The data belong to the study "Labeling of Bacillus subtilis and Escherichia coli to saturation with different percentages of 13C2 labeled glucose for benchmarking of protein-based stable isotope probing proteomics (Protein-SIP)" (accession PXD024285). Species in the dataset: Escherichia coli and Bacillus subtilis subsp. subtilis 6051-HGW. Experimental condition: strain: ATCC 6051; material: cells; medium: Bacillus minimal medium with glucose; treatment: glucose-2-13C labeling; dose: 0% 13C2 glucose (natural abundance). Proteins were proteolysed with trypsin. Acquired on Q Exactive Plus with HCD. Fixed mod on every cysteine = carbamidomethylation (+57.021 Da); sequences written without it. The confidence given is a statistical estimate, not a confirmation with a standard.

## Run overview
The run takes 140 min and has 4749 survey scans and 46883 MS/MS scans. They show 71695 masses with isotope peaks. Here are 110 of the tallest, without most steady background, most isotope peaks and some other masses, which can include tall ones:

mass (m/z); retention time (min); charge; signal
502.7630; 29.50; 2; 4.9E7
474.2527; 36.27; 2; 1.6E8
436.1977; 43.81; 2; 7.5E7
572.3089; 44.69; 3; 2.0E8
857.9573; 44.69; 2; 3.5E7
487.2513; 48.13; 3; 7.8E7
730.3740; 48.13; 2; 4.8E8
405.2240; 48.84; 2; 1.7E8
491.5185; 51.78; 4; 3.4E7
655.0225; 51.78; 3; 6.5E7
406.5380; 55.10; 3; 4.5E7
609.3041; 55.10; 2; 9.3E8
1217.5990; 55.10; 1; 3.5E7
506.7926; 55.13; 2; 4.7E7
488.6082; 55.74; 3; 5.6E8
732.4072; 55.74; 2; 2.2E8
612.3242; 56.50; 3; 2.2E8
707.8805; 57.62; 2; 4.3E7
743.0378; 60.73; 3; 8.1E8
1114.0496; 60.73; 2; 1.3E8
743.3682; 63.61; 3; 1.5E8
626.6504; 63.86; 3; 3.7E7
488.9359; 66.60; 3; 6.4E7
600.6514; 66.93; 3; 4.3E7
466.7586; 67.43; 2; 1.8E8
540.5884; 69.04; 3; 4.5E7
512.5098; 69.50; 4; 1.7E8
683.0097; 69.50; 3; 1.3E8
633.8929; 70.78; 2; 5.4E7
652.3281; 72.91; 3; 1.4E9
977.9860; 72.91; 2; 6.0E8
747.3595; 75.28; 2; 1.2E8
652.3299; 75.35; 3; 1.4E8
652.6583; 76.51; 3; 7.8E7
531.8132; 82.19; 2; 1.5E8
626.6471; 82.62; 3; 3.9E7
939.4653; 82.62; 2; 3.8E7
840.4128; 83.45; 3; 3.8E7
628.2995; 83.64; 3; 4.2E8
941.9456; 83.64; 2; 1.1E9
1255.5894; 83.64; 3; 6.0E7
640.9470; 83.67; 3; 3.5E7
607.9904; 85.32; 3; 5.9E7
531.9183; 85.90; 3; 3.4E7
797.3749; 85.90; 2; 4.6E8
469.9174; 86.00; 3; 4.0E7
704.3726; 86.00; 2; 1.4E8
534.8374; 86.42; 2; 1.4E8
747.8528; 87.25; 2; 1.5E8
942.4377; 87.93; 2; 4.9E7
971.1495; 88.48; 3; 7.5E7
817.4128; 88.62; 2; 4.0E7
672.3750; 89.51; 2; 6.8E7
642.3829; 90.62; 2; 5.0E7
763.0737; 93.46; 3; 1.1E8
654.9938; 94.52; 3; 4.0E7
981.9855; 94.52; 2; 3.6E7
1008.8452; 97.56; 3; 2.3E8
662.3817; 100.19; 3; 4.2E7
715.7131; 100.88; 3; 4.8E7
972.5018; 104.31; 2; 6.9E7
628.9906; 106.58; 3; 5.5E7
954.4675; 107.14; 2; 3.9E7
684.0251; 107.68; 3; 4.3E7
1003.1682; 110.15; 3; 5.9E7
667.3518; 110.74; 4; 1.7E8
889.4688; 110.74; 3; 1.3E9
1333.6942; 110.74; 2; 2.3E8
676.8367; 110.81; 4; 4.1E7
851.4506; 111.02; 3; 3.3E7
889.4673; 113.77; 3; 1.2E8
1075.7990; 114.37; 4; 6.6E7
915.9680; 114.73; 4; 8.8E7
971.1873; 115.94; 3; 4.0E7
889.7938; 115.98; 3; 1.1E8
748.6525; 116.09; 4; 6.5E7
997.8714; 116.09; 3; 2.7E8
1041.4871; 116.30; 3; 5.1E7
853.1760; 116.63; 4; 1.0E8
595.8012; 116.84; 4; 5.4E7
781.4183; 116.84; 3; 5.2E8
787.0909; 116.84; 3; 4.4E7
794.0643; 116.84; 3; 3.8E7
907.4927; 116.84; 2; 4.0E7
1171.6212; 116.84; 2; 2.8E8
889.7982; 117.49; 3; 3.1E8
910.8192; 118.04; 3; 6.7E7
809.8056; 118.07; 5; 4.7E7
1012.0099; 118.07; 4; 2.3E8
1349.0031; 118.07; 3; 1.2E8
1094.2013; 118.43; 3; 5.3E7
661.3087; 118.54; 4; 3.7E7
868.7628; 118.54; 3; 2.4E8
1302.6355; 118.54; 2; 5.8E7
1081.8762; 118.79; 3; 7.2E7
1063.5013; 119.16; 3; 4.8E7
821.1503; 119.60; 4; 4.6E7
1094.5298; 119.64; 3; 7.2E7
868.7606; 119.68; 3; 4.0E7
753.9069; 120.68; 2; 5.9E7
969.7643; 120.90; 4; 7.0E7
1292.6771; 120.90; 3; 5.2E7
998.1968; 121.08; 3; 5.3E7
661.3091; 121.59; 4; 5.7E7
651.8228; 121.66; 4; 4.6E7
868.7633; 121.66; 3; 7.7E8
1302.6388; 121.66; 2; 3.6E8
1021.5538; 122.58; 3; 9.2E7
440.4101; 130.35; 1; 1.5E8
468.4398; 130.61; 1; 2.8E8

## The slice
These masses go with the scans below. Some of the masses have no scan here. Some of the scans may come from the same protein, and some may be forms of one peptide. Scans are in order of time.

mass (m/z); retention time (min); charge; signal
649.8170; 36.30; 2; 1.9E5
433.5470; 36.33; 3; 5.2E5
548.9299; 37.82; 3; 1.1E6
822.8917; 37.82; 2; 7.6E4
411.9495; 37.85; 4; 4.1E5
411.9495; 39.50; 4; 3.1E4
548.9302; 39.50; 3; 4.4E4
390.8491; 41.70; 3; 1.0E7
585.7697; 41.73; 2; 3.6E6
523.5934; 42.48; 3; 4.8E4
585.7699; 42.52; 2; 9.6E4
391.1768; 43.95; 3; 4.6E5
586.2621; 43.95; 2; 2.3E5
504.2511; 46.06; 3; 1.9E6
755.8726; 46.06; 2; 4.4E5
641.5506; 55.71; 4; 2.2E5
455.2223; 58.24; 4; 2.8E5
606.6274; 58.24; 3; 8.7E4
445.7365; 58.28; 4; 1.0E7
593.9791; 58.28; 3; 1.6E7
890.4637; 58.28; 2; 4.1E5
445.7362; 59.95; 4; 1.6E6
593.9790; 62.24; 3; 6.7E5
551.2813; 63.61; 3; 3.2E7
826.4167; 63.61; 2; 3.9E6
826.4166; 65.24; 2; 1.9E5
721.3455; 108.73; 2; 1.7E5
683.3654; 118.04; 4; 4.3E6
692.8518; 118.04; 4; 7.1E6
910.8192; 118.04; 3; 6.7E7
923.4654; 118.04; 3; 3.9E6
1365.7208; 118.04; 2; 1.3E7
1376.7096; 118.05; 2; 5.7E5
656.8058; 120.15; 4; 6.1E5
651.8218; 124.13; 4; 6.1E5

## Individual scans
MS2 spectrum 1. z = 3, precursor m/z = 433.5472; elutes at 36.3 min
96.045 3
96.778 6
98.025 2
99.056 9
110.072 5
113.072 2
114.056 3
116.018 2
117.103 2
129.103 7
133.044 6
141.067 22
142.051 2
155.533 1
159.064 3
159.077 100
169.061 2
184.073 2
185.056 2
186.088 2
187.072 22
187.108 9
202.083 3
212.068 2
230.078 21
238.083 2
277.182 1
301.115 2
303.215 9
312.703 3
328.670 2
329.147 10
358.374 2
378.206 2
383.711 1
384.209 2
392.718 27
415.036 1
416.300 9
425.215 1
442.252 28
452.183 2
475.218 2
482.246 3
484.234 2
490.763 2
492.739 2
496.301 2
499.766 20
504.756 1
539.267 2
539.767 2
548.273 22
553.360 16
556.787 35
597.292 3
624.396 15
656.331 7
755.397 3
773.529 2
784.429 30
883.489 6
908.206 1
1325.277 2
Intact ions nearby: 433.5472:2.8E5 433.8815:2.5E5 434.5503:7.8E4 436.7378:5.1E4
Explained peaks: 303.215: y2 | 416.300: y3 | 553.360: y4 | 277.182: y4(2+) | 624.396: y5 | 312.703: y5(2+) | 784.429: y6 | 392.718: y6(2+) | 883.489: y7 | 442.252: y7(2+) | 499.766: y8(2+) | 556.787: y9(2+) | 187.072: b2 | 301.115: b3 | 129.103: y1-H2O | 384.209: y6-NH3(2+) | 490.763: y8-H2O(2+) | 548.273: y9-NH3(2+) | 169.061: b2-H2O | 159.077: a2 | 186.088: AN internal | 202.083: ND-CO internal | 230.078: ND internal | 329.147: NDV internal | 110.072: Imm-H | 133.044: Imm-C(cam)
Peptide: DANDVCAHIRK (confidence 99%)

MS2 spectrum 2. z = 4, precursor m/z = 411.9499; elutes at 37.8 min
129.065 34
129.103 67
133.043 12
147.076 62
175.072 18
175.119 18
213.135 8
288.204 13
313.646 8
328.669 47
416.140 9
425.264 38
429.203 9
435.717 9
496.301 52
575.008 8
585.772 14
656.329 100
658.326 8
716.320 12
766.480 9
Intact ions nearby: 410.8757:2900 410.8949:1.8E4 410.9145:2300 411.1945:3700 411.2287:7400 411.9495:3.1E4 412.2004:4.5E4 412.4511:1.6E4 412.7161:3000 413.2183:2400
Explained peaks: 175.119: y1 | 288.204: y2 | 425.264: y3 | 213.135: y3(2+) | 496.301: y4 | 656.329: y5 | 328.669: y5(2+) | 435.717: y7(2+) | 585.772: y10(2+) | 175.072: b2 | 147.076: a2 | 416.140: DAND internal | 133.043: Imm-C(cam)
Peptide: SSTAKDANDVCAHIR (confidence 99%)

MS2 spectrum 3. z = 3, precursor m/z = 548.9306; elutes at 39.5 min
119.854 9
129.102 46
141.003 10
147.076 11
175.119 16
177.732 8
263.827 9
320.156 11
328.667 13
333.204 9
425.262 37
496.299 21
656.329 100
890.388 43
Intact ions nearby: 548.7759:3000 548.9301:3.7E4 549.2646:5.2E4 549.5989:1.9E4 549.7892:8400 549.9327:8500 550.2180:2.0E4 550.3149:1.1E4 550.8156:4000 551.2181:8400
The same neutral mass as scan 2, in a different charge state, but 2 min later. Shared peaks include scan 2's y1, y3, y4, y5 and y5(2+).
Explained peaks: 175.119: y1 | 425.262: y3 | 496.299: y4 | 656.329: y5 | 328.667: y5(2+) | 890.388: b9 | 320.156: y5-NH3(2+) | 147.076: a2
Peptide: SSTAKDANDVCAHIR (confidence 90%)

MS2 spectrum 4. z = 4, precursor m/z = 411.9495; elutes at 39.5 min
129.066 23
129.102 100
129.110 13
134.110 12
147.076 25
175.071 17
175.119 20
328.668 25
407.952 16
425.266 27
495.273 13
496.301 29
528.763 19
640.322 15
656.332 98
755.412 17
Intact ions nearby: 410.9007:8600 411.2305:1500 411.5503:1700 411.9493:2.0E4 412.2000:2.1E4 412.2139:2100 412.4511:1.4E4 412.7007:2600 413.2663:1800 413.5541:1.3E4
Same neutral mass as scan 3, at another charge and at about the same time. The peaks in common include scan 3's y1, y3, y4, y5 and y5(2+).
Explained peaks: 175.119: y1 | 425.266: y3 | 496.301: y4 | 656.332: y5 | 328.668: y5(2+) | 755.412: y6 | 175.071: b2 | 147.076: a2
Peptide: SSTAKDANDVCAHIR (confidence 90%)

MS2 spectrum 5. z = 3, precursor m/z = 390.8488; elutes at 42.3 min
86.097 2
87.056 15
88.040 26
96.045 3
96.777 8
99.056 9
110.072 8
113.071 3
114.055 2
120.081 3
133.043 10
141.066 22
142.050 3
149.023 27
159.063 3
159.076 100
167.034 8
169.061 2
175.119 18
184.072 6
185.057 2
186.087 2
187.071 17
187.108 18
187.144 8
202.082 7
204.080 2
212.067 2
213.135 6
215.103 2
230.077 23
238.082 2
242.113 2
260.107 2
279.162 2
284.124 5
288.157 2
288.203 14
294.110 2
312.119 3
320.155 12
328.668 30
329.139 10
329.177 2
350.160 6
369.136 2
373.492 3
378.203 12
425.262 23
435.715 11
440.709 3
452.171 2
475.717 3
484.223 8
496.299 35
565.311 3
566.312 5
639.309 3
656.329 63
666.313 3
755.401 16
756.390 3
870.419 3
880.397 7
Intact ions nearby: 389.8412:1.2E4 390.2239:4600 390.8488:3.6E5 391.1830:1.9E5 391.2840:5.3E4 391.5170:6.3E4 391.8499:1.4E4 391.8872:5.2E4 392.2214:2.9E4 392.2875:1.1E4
Relative to scan 1, the neutral mass is about 128.10 Da lighter. The peaks in common include that scan's b2. Shifted by that mass, divided by the ion's charge: that scan's y2 to 175.119 (y1 here), y3 to 288.203 (y2 here), y4 to 425.262 (y3 here), y4(2+) to 213.135 (y3(2+) here), y5 to 496.299 (y4 here).
Explained peaks: 175.119: y1 | 288.203: y2 | 425.262: y3 | 213.135: y3(2+) | 496.299: y4 | 656.329: y5 | 328.668: y5(2+) | 755.401: y6 | 378.203: y6(2+) | 870.419: y7 | 435.715: y7(2+) | 187.071: b2 | 639.309: y5-NH3 | 320.155: y5-NH3(2+) | 484.223: y8-NH3(2+) | 169.061: b2-H2O | 88.040: a1 | 159.076: a2 | 186.087: AN internal | 187.108: DV-CO internal | 202.082: ND-CO internal | 215.103: DV internal | 230.077: ND internal | 260.107: VC internal | 369.136: CAH internal | 86.097: Imm-L/I | 87.056: Imm-N | 110.072: Imm-H | 133.043: Imm-C(cam)
Peptide: DANDVCAHIR (confidence 99%)

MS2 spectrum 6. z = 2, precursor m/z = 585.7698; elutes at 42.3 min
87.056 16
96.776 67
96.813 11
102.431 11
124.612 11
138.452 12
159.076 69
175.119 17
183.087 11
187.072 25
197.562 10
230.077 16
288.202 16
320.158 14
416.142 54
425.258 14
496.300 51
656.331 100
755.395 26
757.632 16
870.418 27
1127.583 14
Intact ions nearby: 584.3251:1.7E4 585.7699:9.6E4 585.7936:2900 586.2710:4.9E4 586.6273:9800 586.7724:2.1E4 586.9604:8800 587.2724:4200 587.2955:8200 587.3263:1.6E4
Same neutral mass as scan 5, in a different charge state and at about the same time. The peaks in common include that scan's b2, y1, y2, y3, y4, y5, y6 and y7.
Explained peaks: 175.119: y1 | 288.202: y2 | 425.258: y3 | 496.300: y4 | 656.331: y5 | 755.395: y6 | 870.418: y7 | 187.072: b2 | 416.142: b4 | 320.158: y5-NH3(2+) | 159.076: a2 | 230.077: ND internal | 87.056: Imm-N
Peptide: DANDVCAHIR (confidence 99%)

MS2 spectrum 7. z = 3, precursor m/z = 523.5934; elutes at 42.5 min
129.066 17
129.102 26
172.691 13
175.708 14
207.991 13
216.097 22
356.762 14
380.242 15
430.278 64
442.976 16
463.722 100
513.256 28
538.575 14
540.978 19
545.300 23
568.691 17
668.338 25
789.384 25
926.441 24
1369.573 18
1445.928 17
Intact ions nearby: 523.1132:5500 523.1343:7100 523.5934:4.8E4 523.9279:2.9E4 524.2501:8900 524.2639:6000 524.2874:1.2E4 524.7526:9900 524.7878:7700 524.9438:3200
Explained peaks: 430.278: y4 | 545.300: y5 | 789.384: y7 | 926.441: y8 | 463.722: y8(2+) | 513.256: y9(2+) | 216.097: b2 | 668.338: y12-H2O(2+)
Peptide: TNQTVVHEDN(deam)AAIR (confidence 90%)

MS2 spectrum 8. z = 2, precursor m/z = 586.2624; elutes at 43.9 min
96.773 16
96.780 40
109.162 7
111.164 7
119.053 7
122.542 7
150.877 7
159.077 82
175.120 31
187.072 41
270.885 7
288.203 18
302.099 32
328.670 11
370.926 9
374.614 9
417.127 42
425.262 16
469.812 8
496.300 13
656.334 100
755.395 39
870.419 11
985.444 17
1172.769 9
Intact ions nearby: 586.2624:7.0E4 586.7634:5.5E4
Compared with scan 6, this peptide measures about 0.99 Da heavier. The peaks in common include scan 6's b2, y1, y2, y3, y4, y5, y6 and y7. Shifted by that mass: scan 6's b4 to 417.127.
Explained peaks: 175.120: y1 | 288.203: y2 | 425.262: y3 | 496.300: y4 | 656.334: y5 | 328.670: y5(2+) | 755.395: y6 | 870.419: y7 | 985.444: y8 | 187.072: b2 | 302.099: b3 | 417.127: b4 | 159.077: a2
Peptide: DAN(deam)DVCAHIR (confidence 99%)

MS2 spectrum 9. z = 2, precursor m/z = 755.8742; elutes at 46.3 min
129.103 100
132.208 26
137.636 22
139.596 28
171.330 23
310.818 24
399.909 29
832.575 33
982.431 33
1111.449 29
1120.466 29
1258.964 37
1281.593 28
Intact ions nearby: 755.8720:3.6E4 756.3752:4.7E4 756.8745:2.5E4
Explained peaks: 982.431: y9 | 1281.593: y12 | 129.103: y1-H2O
Peptide: KTVAESFSQEAADK (confidence 60%); or other (confidence 40%)

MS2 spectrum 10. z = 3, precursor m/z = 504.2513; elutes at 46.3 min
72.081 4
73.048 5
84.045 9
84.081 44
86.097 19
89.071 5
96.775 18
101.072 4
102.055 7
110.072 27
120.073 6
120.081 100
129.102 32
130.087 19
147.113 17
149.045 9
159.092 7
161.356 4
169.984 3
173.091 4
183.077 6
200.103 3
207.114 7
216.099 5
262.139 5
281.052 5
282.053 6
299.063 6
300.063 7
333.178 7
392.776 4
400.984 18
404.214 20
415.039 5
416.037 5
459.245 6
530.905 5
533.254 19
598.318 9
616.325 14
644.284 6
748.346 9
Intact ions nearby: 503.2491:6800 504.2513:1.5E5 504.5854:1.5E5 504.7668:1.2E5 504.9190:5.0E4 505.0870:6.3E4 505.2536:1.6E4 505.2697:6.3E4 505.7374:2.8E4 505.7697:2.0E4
Explained peaks: 147.113: y1 | 262.139: y2 | 333.178: y3 | 404.214: y4 | 533.254: y5 | 748.346: y7 | 616.325: b6 | 129.102: y1-H2O | 130.087: y1-NH3 | 644.284: y6-NH3 | 598.318: b6-H2O | 216.099: SQ internal | 72.081: Imm-V | 84.045: Imm-E-H2O | 84.081: Imm-K-NH3 | 101.072: Imm-Q | 102.055: Imm-E | 120.081: Imm-F
Peptide: KTVAESFSQEAADK (confidence 99%)

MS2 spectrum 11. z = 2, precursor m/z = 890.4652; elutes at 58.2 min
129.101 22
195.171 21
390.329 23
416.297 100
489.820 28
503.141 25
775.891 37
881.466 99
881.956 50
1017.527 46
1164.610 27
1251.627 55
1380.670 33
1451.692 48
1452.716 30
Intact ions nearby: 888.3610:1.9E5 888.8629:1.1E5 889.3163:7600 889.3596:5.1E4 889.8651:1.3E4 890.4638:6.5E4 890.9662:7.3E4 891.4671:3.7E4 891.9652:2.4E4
Explained peaks: 416.297: y3 | 1017.527: y9 | 1251.627: y11 | 1380.670: y12 | 775.891: y14(2+) | 881.956: prec-NH3(2+)
Peptide: KTVAESFSQEAADKLR (confidence 90%)

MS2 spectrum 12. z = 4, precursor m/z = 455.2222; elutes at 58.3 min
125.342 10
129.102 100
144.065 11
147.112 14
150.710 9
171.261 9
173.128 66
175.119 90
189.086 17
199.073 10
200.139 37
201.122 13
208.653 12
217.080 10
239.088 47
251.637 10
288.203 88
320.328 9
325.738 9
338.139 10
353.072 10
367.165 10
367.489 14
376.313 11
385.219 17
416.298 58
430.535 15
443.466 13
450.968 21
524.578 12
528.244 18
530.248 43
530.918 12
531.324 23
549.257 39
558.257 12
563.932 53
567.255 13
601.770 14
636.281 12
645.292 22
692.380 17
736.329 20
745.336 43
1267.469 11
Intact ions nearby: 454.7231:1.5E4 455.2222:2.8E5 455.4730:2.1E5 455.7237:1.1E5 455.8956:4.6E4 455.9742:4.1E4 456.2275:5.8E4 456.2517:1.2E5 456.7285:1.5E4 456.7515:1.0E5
Explained peaks: 175.119: y1 | 288.203: y2 | 416.298: y3 | 208.653: y3(2+) | 531.324: y4 | 528.244: y9(2+) | 645.292: y11(2+) | 430.535: y11(3+) | 745.336: y13(2+) | 530.248: y14(3+) | 563.932: y15(3+) | 200.139: y3-NH3(2+) | 736.329: y13-H2O(2+) | 450.968: prec-NH3(4+) | 173.128: TV-CO internal | 189.086: ES-CO internal | 199.073: ES-H2O internal | 201.122: TV internal | 217.080: ES internal
Peptide: KTVAESFSQEAADKLR and a calcium ion in place of two protons (+37.947 Da), position not fixed by the fragments (confidence 90%)

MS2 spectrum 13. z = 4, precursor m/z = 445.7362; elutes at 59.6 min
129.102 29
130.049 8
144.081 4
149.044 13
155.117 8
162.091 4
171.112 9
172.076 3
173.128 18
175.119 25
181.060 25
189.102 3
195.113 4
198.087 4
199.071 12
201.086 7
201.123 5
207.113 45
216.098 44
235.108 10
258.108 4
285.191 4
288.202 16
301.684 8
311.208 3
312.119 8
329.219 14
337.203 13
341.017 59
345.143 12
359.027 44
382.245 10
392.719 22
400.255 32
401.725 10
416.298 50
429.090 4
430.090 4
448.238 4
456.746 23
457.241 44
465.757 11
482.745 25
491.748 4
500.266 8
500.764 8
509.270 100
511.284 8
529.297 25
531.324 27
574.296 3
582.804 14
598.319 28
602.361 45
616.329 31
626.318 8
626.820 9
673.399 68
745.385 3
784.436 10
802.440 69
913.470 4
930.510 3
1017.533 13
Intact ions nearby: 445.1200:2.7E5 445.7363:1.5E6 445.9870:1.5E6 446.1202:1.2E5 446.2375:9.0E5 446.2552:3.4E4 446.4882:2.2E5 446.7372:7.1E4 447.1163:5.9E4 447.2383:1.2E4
Against scan 12, this peptide measures about 37.94 Da lighter. Shared peaks include scan 12's y1, y2, y3 and y4. Moved by the same mass, divided by the ion's charge: scan 12's y9(2+) to 509.270, y11(2+) to 626.318.
Explained peaks: 175.119: y1 | 288.202: y2 | 416.298: y3 | 531.324: y4 | 602.361: y5 | 301.684: y5(2+) | 673.399: y6 | 337.203: y6(2+) | 802.440: y7 | 401.725: y7(2+) | 465.757: y8(2+) | 1017.533: y9 | 509.270: y9(2+) | 582.804: y10(2+) | 626.318: y11(2+) | 329.219: b3 | 400.255: b4 | 529.297: b5 | 616.329: b6 | 784.436: y7-H2O | 392.719: y7-H2O(2+) | 913.470: y8-NH3 | 456.746: y8-H2O(2+) | 457.241: y8-NH3(2+) | 500.266: y9-H2O(2+) | 574.296: y10-NH3(2+) | 311.208: b3-H2O | 382.245: b4-H2O | 511.284: b5-H2O | 598.319: b6-H2O | 745.385: b7-H2O | 171.112: VA internal | 173.128: TV-CO internal | 198.087: SQ-H2O internal | 201.086: AE internal | 201.123: TV internal | 207.113: SF-CO internal | 216.098: SQ internal | 235.108: SF internal | 258.108: QE internal | 345.143: SQE internal | 500.764: y9-H2O(2+)+i | 626.820: y11(2+)+i
Peptide: KTVAESFSQEAADKLR (confidence 99%)

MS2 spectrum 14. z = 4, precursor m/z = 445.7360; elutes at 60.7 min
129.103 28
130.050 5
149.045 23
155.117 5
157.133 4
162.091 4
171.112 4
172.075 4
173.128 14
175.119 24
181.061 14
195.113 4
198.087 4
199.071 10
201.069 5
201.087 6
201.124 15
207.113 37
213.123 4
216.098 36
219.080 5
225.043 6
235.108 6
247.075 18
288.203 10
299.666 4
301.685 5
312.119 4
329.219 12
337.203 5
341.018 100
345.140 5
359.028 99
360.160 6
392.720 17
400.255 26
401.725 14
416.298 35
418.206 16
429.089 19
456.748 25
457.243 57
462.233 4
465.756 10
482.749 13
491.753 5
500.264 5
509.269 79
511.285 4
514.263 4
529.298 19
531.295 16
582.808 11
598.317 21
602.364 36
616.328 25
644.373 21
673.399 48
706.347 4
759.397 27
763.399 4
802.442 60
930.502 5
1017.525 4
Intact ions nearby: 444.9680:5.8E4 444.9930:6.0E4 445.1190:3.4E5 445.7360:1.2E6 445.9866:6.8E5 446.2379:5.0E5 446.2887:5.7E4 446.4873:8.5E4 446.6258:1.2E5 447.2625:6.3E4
Same precursor as scan 13. Shared peaks include scan 13's y6, y6(2+), y7, y7(2+), y8(2+), y9, y9(2+) and y10(2+).
Explained peaks: 175.119: y1 | 288.203: y2 | 416.298: y3 | 602.364: y5 | 301.685: y5(2+) | 673.399: y6 | 337.203: y6(2+) | 802.442: y7 | 401.725: y7(2+) | 930.502: y8 | 465.756: y8(2+) | 1017.525: y9 | 509.269: y9(2+) | 582.808: y10(2+) | 329.219: b3 | 400.255: b4 | 529.298: b5 | 616.328: b6 | 763.399: b7 | 392.720: y7-H2O(2+) | 456.748: y8-H2O(2+) | 457.243: y8-NH3(2+) | 500.264: y9-H2O(2+) | 213.123: b2-NH3 | 511.285: b5-H2O | 598.317: b6-H2O | 299.666: b6-H2O(2+) | 171.112: VA internal | 173.128: TV-CO internal | 198.087: SQ-H2O internal | 201.087: AE internal | 201.124: TV internal | 207.113: SF-CO internal | 216.098: SQ internal | 235.108: SF internal | 345.140: SQE internal
Peptide: KTVAESFSQEAADKLR (confidence 99%)

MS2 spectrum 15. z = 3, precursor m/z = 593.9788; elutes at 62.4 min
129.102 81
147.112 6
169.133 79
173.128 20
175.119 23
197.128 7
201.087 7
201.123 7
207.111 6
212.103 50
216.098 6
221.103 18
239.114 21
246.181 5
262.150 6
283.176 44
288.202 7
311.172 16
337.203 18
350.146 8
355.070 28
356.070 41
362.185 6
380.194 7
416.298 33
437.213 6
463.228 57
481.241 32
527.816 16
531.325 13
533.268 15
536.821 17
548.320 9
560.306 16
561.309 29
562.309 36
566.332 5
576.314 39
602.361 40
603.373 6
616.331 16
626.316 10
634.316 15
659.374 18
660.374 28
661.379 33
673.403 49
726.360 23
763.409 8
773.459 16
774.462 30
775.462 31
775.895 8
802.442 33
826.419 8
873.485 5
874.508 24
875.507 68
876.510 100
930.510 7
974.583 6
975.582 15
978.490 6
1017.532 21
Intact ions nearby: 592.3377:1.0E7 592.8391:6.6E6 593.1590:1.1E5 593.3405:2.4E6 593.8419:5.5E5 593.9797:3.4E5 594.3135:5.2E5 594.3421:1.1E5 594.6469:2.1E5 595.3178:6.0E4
Same neutral mass as scan 14, at another charge, but 2 min later. Recurring here: that scan's y1, y2, y3, y5, y6, y6(2+), y7 and y9.
Explained peaks: 175.119: y1 | 288.202: y2 | 416.298: y3 | 531.325: y4 | 602.361: y5 | 673.403: y6 | 337.203: y6(2+) | 802.442: y7 | 1017.532: y9 | 626.316: y11(2+) | 726.360: y13(2+) | 775.895: y14(2+) | 826.419: y15(2+) | 616.331: b6 | 978.490: b9
Peptide: KTVAESFSQEAADKLR (confidence 99%)

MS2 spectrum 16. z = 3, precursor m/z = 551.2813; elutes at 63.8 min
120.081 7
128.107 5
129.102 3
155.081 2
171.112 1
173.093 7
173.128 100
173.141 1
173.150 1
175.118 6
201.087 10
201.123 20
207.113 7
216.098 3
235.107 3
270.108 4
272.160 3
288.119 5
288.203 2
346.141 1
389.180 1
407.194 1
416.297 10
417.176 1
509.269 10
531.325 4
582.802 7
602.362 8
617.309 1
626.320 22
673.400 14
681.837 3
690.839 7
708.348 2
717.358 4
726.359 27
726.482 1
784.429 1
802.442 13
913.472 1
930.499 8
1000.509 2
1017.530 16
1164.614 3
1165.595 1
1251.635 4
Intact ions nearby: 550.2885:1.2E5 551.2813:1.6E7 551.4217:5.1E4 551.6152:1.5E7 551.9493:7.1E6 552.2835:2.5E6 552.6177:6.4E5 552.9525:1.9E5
Against scan 15, the neutral mass is about 128.09 Da lighter. Recurring here: that scan's y3, y4, y5, y6, y7, y9, y11(2+) and y13(2+).
Explained peaks: 175.118: y1 | 288.203: y2 | 416.297: y3 | 531.325: y4 | 602.362: y5 | 673.400: y6 | 802.442: y7 | 930.499: y8 | 1017.530: y9 | 509.269: y9(2+) | 582.802: y10(2+) | 1251.635: y11 | 626.320: y11(2+) | 690.839: y12(2+) | 726.359: y13(2+) | 201.123: b2 | 272.160: b3 | 784.429: y7-H2O | 913.472: y8-NH3 | 1000.509: y9-NH3 | 617.309: y11-H2O(2+) | 681.837: y12-H2O(2+) | 717.358: y13-H2O(2+) | 173.128: a2 | 171.112: VA internal | 173.093: AE-CO internal | 201.087: AE internal | 207.113: SF-CO internal | 216.098: SQ internal | 235.107: SF internal | 270.108: AES-H2O internal | 288.119: AES internal | 120.081: Imm-F
Peptide: TVAESFSQEAADKLR (confidence 99%)

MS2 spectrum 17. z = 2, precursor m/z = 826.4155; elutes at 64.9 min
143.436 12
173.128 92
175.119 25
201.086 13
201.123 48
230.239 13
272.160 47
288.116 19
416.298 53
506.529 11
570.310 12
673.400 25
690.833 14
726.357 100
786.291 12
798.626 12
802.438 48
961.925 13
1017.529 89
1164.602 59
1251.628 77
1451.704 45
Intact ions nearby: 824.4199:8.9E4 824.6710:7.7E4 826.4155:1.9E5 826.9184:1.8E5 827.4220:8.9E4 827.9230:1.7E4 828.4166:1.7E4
Same neutral mass as scan 16, in a different charge state. Recurring here: scan 16's y1, y3, y6, y7, y9, y11, y12(2+) and y13(2+).
Explained peaks: 175.119: y1 | 416.298: y3 | 673.400: y6 | 802.438: y7 | 1017.529: y9 | 1164.602: y10 | 1251.628: y11 | 690.833: y12(2+) | 1451.704: y13 | 726.357: y13(2+) | 201.123: b2 | 272.160: b3 | 173.128: a2 | 201.086: AE internal | 288.116: AES internal
Peptide: TVAESFSQEAADKLR (confidence 99%)

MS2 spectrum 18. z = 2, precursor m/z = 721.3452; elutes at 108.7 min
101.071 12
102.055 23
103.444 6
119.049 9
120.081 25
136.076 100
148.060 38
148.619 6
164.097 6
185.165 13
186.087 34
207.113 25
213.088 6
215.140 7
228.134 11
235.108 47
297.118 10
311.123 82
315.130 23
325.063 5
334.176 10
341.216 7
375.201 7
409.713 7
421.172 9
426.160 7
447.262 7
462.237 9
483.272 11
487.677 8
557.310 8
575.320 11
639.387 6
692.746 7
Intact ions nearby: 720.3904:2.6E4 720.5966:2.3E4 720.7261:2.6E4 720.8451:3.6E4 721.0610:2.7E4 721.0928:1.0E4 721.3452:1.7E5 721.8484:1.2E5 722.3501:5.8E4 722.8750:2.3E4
Explained peaks: 148.060: y1 | 311.123: y2 | 235.108: b2 | 334.176: b3 | 462.237: b4 | 575.320: b5 | 421.172: y3-H2O | 557.310: b5-H2O | 207.113: a2 | 186.087: GQ internal | 228.134: VQ internal | 297.118: EGQ-H2O internal | 315.130: EGQ internal | 341.216: VQL internal | 375.201: FVQ internal | 101.071: Imm-Q | 102.055: Imm-E | 120.081: Imm-F | 136.076: Imm-Y
Peptide: SFVQLLEEGQYE (confidence 99%)

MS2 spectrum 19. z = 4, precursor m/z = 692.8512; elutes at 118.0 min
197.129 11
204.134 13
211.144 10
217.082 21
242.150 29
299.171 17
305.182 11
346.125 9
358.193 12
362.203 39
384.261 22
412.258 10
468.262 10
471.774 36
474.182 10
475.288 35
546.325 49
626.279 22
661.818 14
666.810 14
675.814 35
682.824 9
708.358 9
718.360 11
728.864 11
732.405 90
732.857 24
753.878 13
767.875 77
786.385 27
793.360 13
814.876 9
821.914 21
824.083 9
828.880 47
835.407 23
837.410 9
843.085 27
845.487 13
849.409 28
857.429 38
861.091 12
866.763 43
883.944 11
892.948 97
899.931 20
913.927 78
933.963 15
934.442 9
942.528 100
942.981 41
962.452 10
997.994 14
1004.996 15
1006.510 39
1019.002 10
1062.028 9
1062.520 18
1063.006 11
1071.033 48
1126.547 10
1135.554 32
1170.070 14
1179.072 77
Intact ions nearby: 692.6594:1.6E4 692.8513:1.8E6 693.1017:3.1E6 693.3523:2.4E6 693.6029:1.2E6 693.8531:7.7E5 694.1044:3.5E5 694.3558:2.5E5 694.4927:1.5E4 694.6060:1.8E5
Explained peaks: 204.134: y2 | 305.182: y3 | 362.203: y4 | 475.288: y5 | 546.325: y6 | 732.405: y7 | 845.487: y8 | 471.774: y9(2+) | 728.864: y13(2+) | 821.914: y15(2+) | 857.429: y16(2+) | 892.948: y17(2+) | 1006.510: y19(2+) | 1071.033: y20(2+) | 1135.554: y21(2+) | 1179.072: y22(2+) | 242.150: b3 | 299.171: b4 | 412.258: b5 | 358.193: y7-NH3(2+) | 883.944: y17-H2O(2+) | 933.963: y18-NH3(2+) | 997.994: y19-NH3(2+) | 1062.028: y20-H2O(2+) | 1062.520: y20-NH3(2+) | 1126.547: y21-H2O(2+) | 1170.070: y22-H2O(2+) | 384.261: a5 | 211.144: PI internal | 217.082: SE internal | 346.125: SEE internal | 468.262: PIWA internal | 474.182: SEEQ internal
Peptide: GLAGLSEEQVAASVIAYEPIWAIGTGK plus a calcium ion in place of two protons (+37.947 Da), site not determined (confidence 90%)

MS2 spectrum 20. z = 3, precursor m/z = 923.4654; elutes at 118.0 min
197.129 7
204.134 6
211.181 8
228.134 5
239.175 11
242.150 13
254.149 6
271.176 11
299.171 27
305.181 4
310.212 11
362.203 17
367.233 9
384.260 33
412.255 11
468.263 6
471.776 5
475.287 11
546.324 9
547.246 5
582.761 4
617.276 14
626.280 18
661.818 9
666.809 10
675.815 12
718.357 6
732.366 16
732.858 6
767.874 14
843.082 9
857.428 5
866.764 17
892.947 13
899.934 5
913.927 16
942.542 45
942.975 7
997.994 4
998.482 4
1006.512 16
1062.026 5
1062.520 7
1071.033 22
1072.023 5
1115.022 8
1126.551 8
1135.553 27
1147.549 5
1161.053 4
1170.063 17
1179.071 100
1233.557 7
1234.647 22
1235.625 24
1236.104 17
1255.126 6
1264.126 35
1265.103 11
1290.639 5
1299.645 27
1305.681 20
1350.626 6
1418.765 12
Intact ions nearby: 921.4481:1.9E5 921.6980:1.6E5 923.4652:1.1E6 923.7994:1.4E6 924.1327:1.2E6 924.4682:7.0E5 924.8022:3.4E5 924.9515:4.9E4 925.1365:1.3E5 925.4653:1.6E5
Explained peaks: no assignments
Peptide: no confident match

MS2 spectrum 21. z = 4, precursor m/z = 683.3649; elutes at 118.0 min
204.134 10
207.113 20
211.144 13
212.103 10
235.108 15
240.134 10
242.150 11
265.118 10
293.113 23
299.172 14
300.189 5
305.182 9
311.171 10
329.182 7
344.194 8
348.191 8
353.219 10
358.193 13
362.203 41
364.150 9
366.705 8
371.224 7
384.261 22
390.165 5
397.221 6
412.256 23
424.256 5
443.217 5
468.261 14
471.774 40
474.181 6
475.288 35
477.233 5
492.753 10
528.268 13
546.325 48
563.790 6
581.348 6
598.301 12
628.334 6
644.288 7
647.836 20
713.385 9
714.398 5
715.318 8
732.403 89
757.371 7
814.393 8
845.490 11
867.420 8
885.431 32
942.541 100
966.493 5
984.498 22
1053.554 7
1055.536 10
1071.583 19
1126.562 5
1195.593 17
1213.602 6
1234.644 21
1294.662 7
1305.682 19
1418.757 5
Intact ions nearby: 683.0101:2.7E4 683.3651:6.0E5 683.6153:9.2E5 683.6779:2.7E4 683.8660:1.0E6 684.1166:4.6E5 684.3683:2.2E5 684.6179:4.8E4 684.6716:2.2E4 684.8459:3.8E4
Relative to scan 19, the neutral mass is about 37.95 Da lighter. Recurring here: scan 19's y2, y3, y4, y5, y6, y7, y8 and y9(2+).
Explained peaks: 204.134: y2 | 305.182: y3 | 362.203: y4 | 475.288: y5 | 546.325: y6 | 732.403: y7 | 366.705: y7(2+) | 845.490: y8 | 942.541: y9 | 471.774: y9(2+) | 1071.583: y10 | 1234.644: y11 | 1305.682: y12 | 1418.757: y13 | 242.150: b3 | 299.172: b4 | 412.256: b5 | 628.334: b7 | 757.371: b8 | 885.431: b9 | 984.498: b10 | 1055.536: b11 | 1213.602: b13 | 344.194: y4-H2O | 714.398: y7-H2O | 358.193: y7-NH3(2+) | 867.420: b9-H2O | 966.493: b10-H2O | 1195.593: b13-H2O | 1294.662: b14-H2O | 384.261: a5 | 207.113: AY-CO internal | 211.144: PI internal | 235.108: AY internal | 265.118: YE-CO internal | 293.113: YE internal | 329.182: AGLS internal | 348.191: IAY internal | 364.150: AYE internal | 390.165: YEP internal | 397.221: PIW internal | 468.261: PIWA internal | 474.181: SEEQ internal | 477.233: IAYE internal | 581.348: PIWAI internal
Peptide: GLAGLSEEQVAASVIAYEPIWAIGTGK (confidence 99%)

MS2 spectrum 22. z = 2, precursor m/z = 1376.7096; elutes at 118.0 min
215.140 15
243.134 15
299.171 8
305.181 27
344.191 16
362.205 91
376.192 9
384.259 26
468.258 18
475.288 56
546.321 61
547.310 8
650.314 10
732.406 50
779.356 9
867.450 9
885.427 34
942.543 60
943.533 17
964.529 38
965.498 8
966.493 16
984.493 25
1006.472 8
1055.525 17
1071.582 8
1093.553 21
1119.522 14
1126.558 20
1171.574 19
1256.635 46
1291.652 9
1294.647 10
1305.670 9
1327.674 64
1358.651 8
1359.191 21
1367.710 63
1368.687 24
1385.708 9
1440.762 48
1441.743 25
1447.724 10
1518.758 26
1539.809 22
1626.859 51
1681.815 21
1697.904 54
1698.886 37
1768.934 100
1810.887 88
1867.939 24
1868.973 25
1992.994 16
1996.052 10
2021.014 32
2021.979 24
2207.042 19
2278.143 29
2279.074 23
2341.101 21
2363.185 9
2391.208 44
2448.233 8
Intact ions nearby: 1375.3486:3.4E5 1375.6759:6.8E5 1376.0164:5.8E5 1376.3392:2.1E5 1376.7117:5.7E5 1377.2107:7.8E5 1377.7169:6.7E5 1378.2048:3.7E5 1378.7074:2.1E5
Explained peaks: no assignments
Peptide: unassigned

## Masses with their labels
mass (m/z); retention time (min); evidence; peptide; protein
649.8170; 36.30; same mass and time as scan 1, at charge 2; DANDVCAHIRK; tpiA
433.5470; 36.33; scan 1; DANDVCAHIRK; tpiA
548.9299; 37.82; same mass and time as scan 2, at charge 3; SSTAKDANDVCAHIR; tpiA
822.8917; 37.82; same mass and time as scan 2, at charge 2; SSTAKDANDVCAHIR; tpiA
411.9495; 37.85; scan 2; SSTAKDANDVCAHIR; tpiA
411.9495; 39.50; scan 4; SSTAKDANDVCAHIR; tpiA
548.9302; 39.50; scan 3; SSTAKDANDVCAHIR; tpiA
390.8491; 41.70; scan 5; DANDVCAHIR; tpiA
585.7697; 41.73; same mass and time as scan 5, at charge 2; DANDVCAHIR; tpiA
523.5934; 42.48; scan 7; TNQTVVHEDN(deam)AAIR; rpmD
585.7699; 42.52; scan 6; DANDVCAHIR; tpiA
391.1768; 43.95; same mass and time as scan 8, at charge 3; DAN(deam)DVCAHIR; tpiA
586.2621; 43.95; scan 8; DAN(deam)DVCAHIR; tpiA
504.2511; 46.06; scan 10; KTVAESFSQEAADK; tpiA
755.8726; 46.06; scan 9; KTVAESFSQEAADK (uncertain); tpiA, if the peptide is right
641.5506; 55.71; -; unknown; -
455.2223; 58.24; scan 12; KTVAESFSQEAADKLR + a calcium ion in place of two protons (+37.947 Da) (site open); tpiA
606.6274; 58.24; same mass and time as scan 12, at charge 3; KTVAESFSQEAADKLR + a calcium ion in place of two protons (+37.947 Da) (site open); tpiA
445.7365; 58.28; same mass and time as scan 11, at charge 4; KTVAESFSQEAADKLR; tpiA
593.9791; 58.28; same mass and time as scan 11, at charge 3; KTVAESFSQEAADKLR; tpiA
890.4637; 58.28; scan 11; KTVAESFSQEAADKLR; tpiA
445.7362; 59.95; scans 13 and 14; KTVAESFSQEAADKLR; tpiA
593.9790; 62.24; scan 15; KTVAESFSQEAADKLR; tpiA
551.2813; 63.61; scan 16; TVAESFSQEAADKLR; tpiA
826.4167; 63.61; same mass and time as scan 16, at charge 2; TVAESFSQEAADKLR; tpiA
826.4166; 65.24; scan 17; TVAESFSQEAADKLR; tpiA
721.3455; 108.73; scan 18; SFVQLLEEGQYE; tpiA
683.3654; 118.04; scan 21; GLAGLSEEQVAASVIAYEPIWAIGTGK; tpiA
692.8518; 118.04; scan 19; GLAGLSEEQVAASVIAYEPIWAIGTGK with a calcium ion in place of two protons (+37.947 Da); the site is not settled; tpiA
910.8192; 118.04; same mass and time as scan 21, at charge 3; GLAGLSEEQVAASVIAYEPIWAIGTGK; tpiA
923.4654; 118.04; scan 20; unknown; -
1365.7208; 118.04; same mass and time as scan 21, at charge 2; GLAGLSEEQVAASVIAYEPIWAIGTGK; tpiA
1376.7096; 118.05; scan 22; unknown; -
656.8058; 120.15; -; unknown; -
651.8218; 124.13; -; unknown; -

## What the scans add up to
- Scans 1, 2, 3, 4, 5, 6, 8, 10, 11, 12, 13, 14, 15, 16, 17, 18, 19 and 21: 8 peptides of Triosephosphate isomerase (tpiA, P27876). These scans cover residues 150-207 and 242-253 of its 253 residues. Scan 9 may belong here too.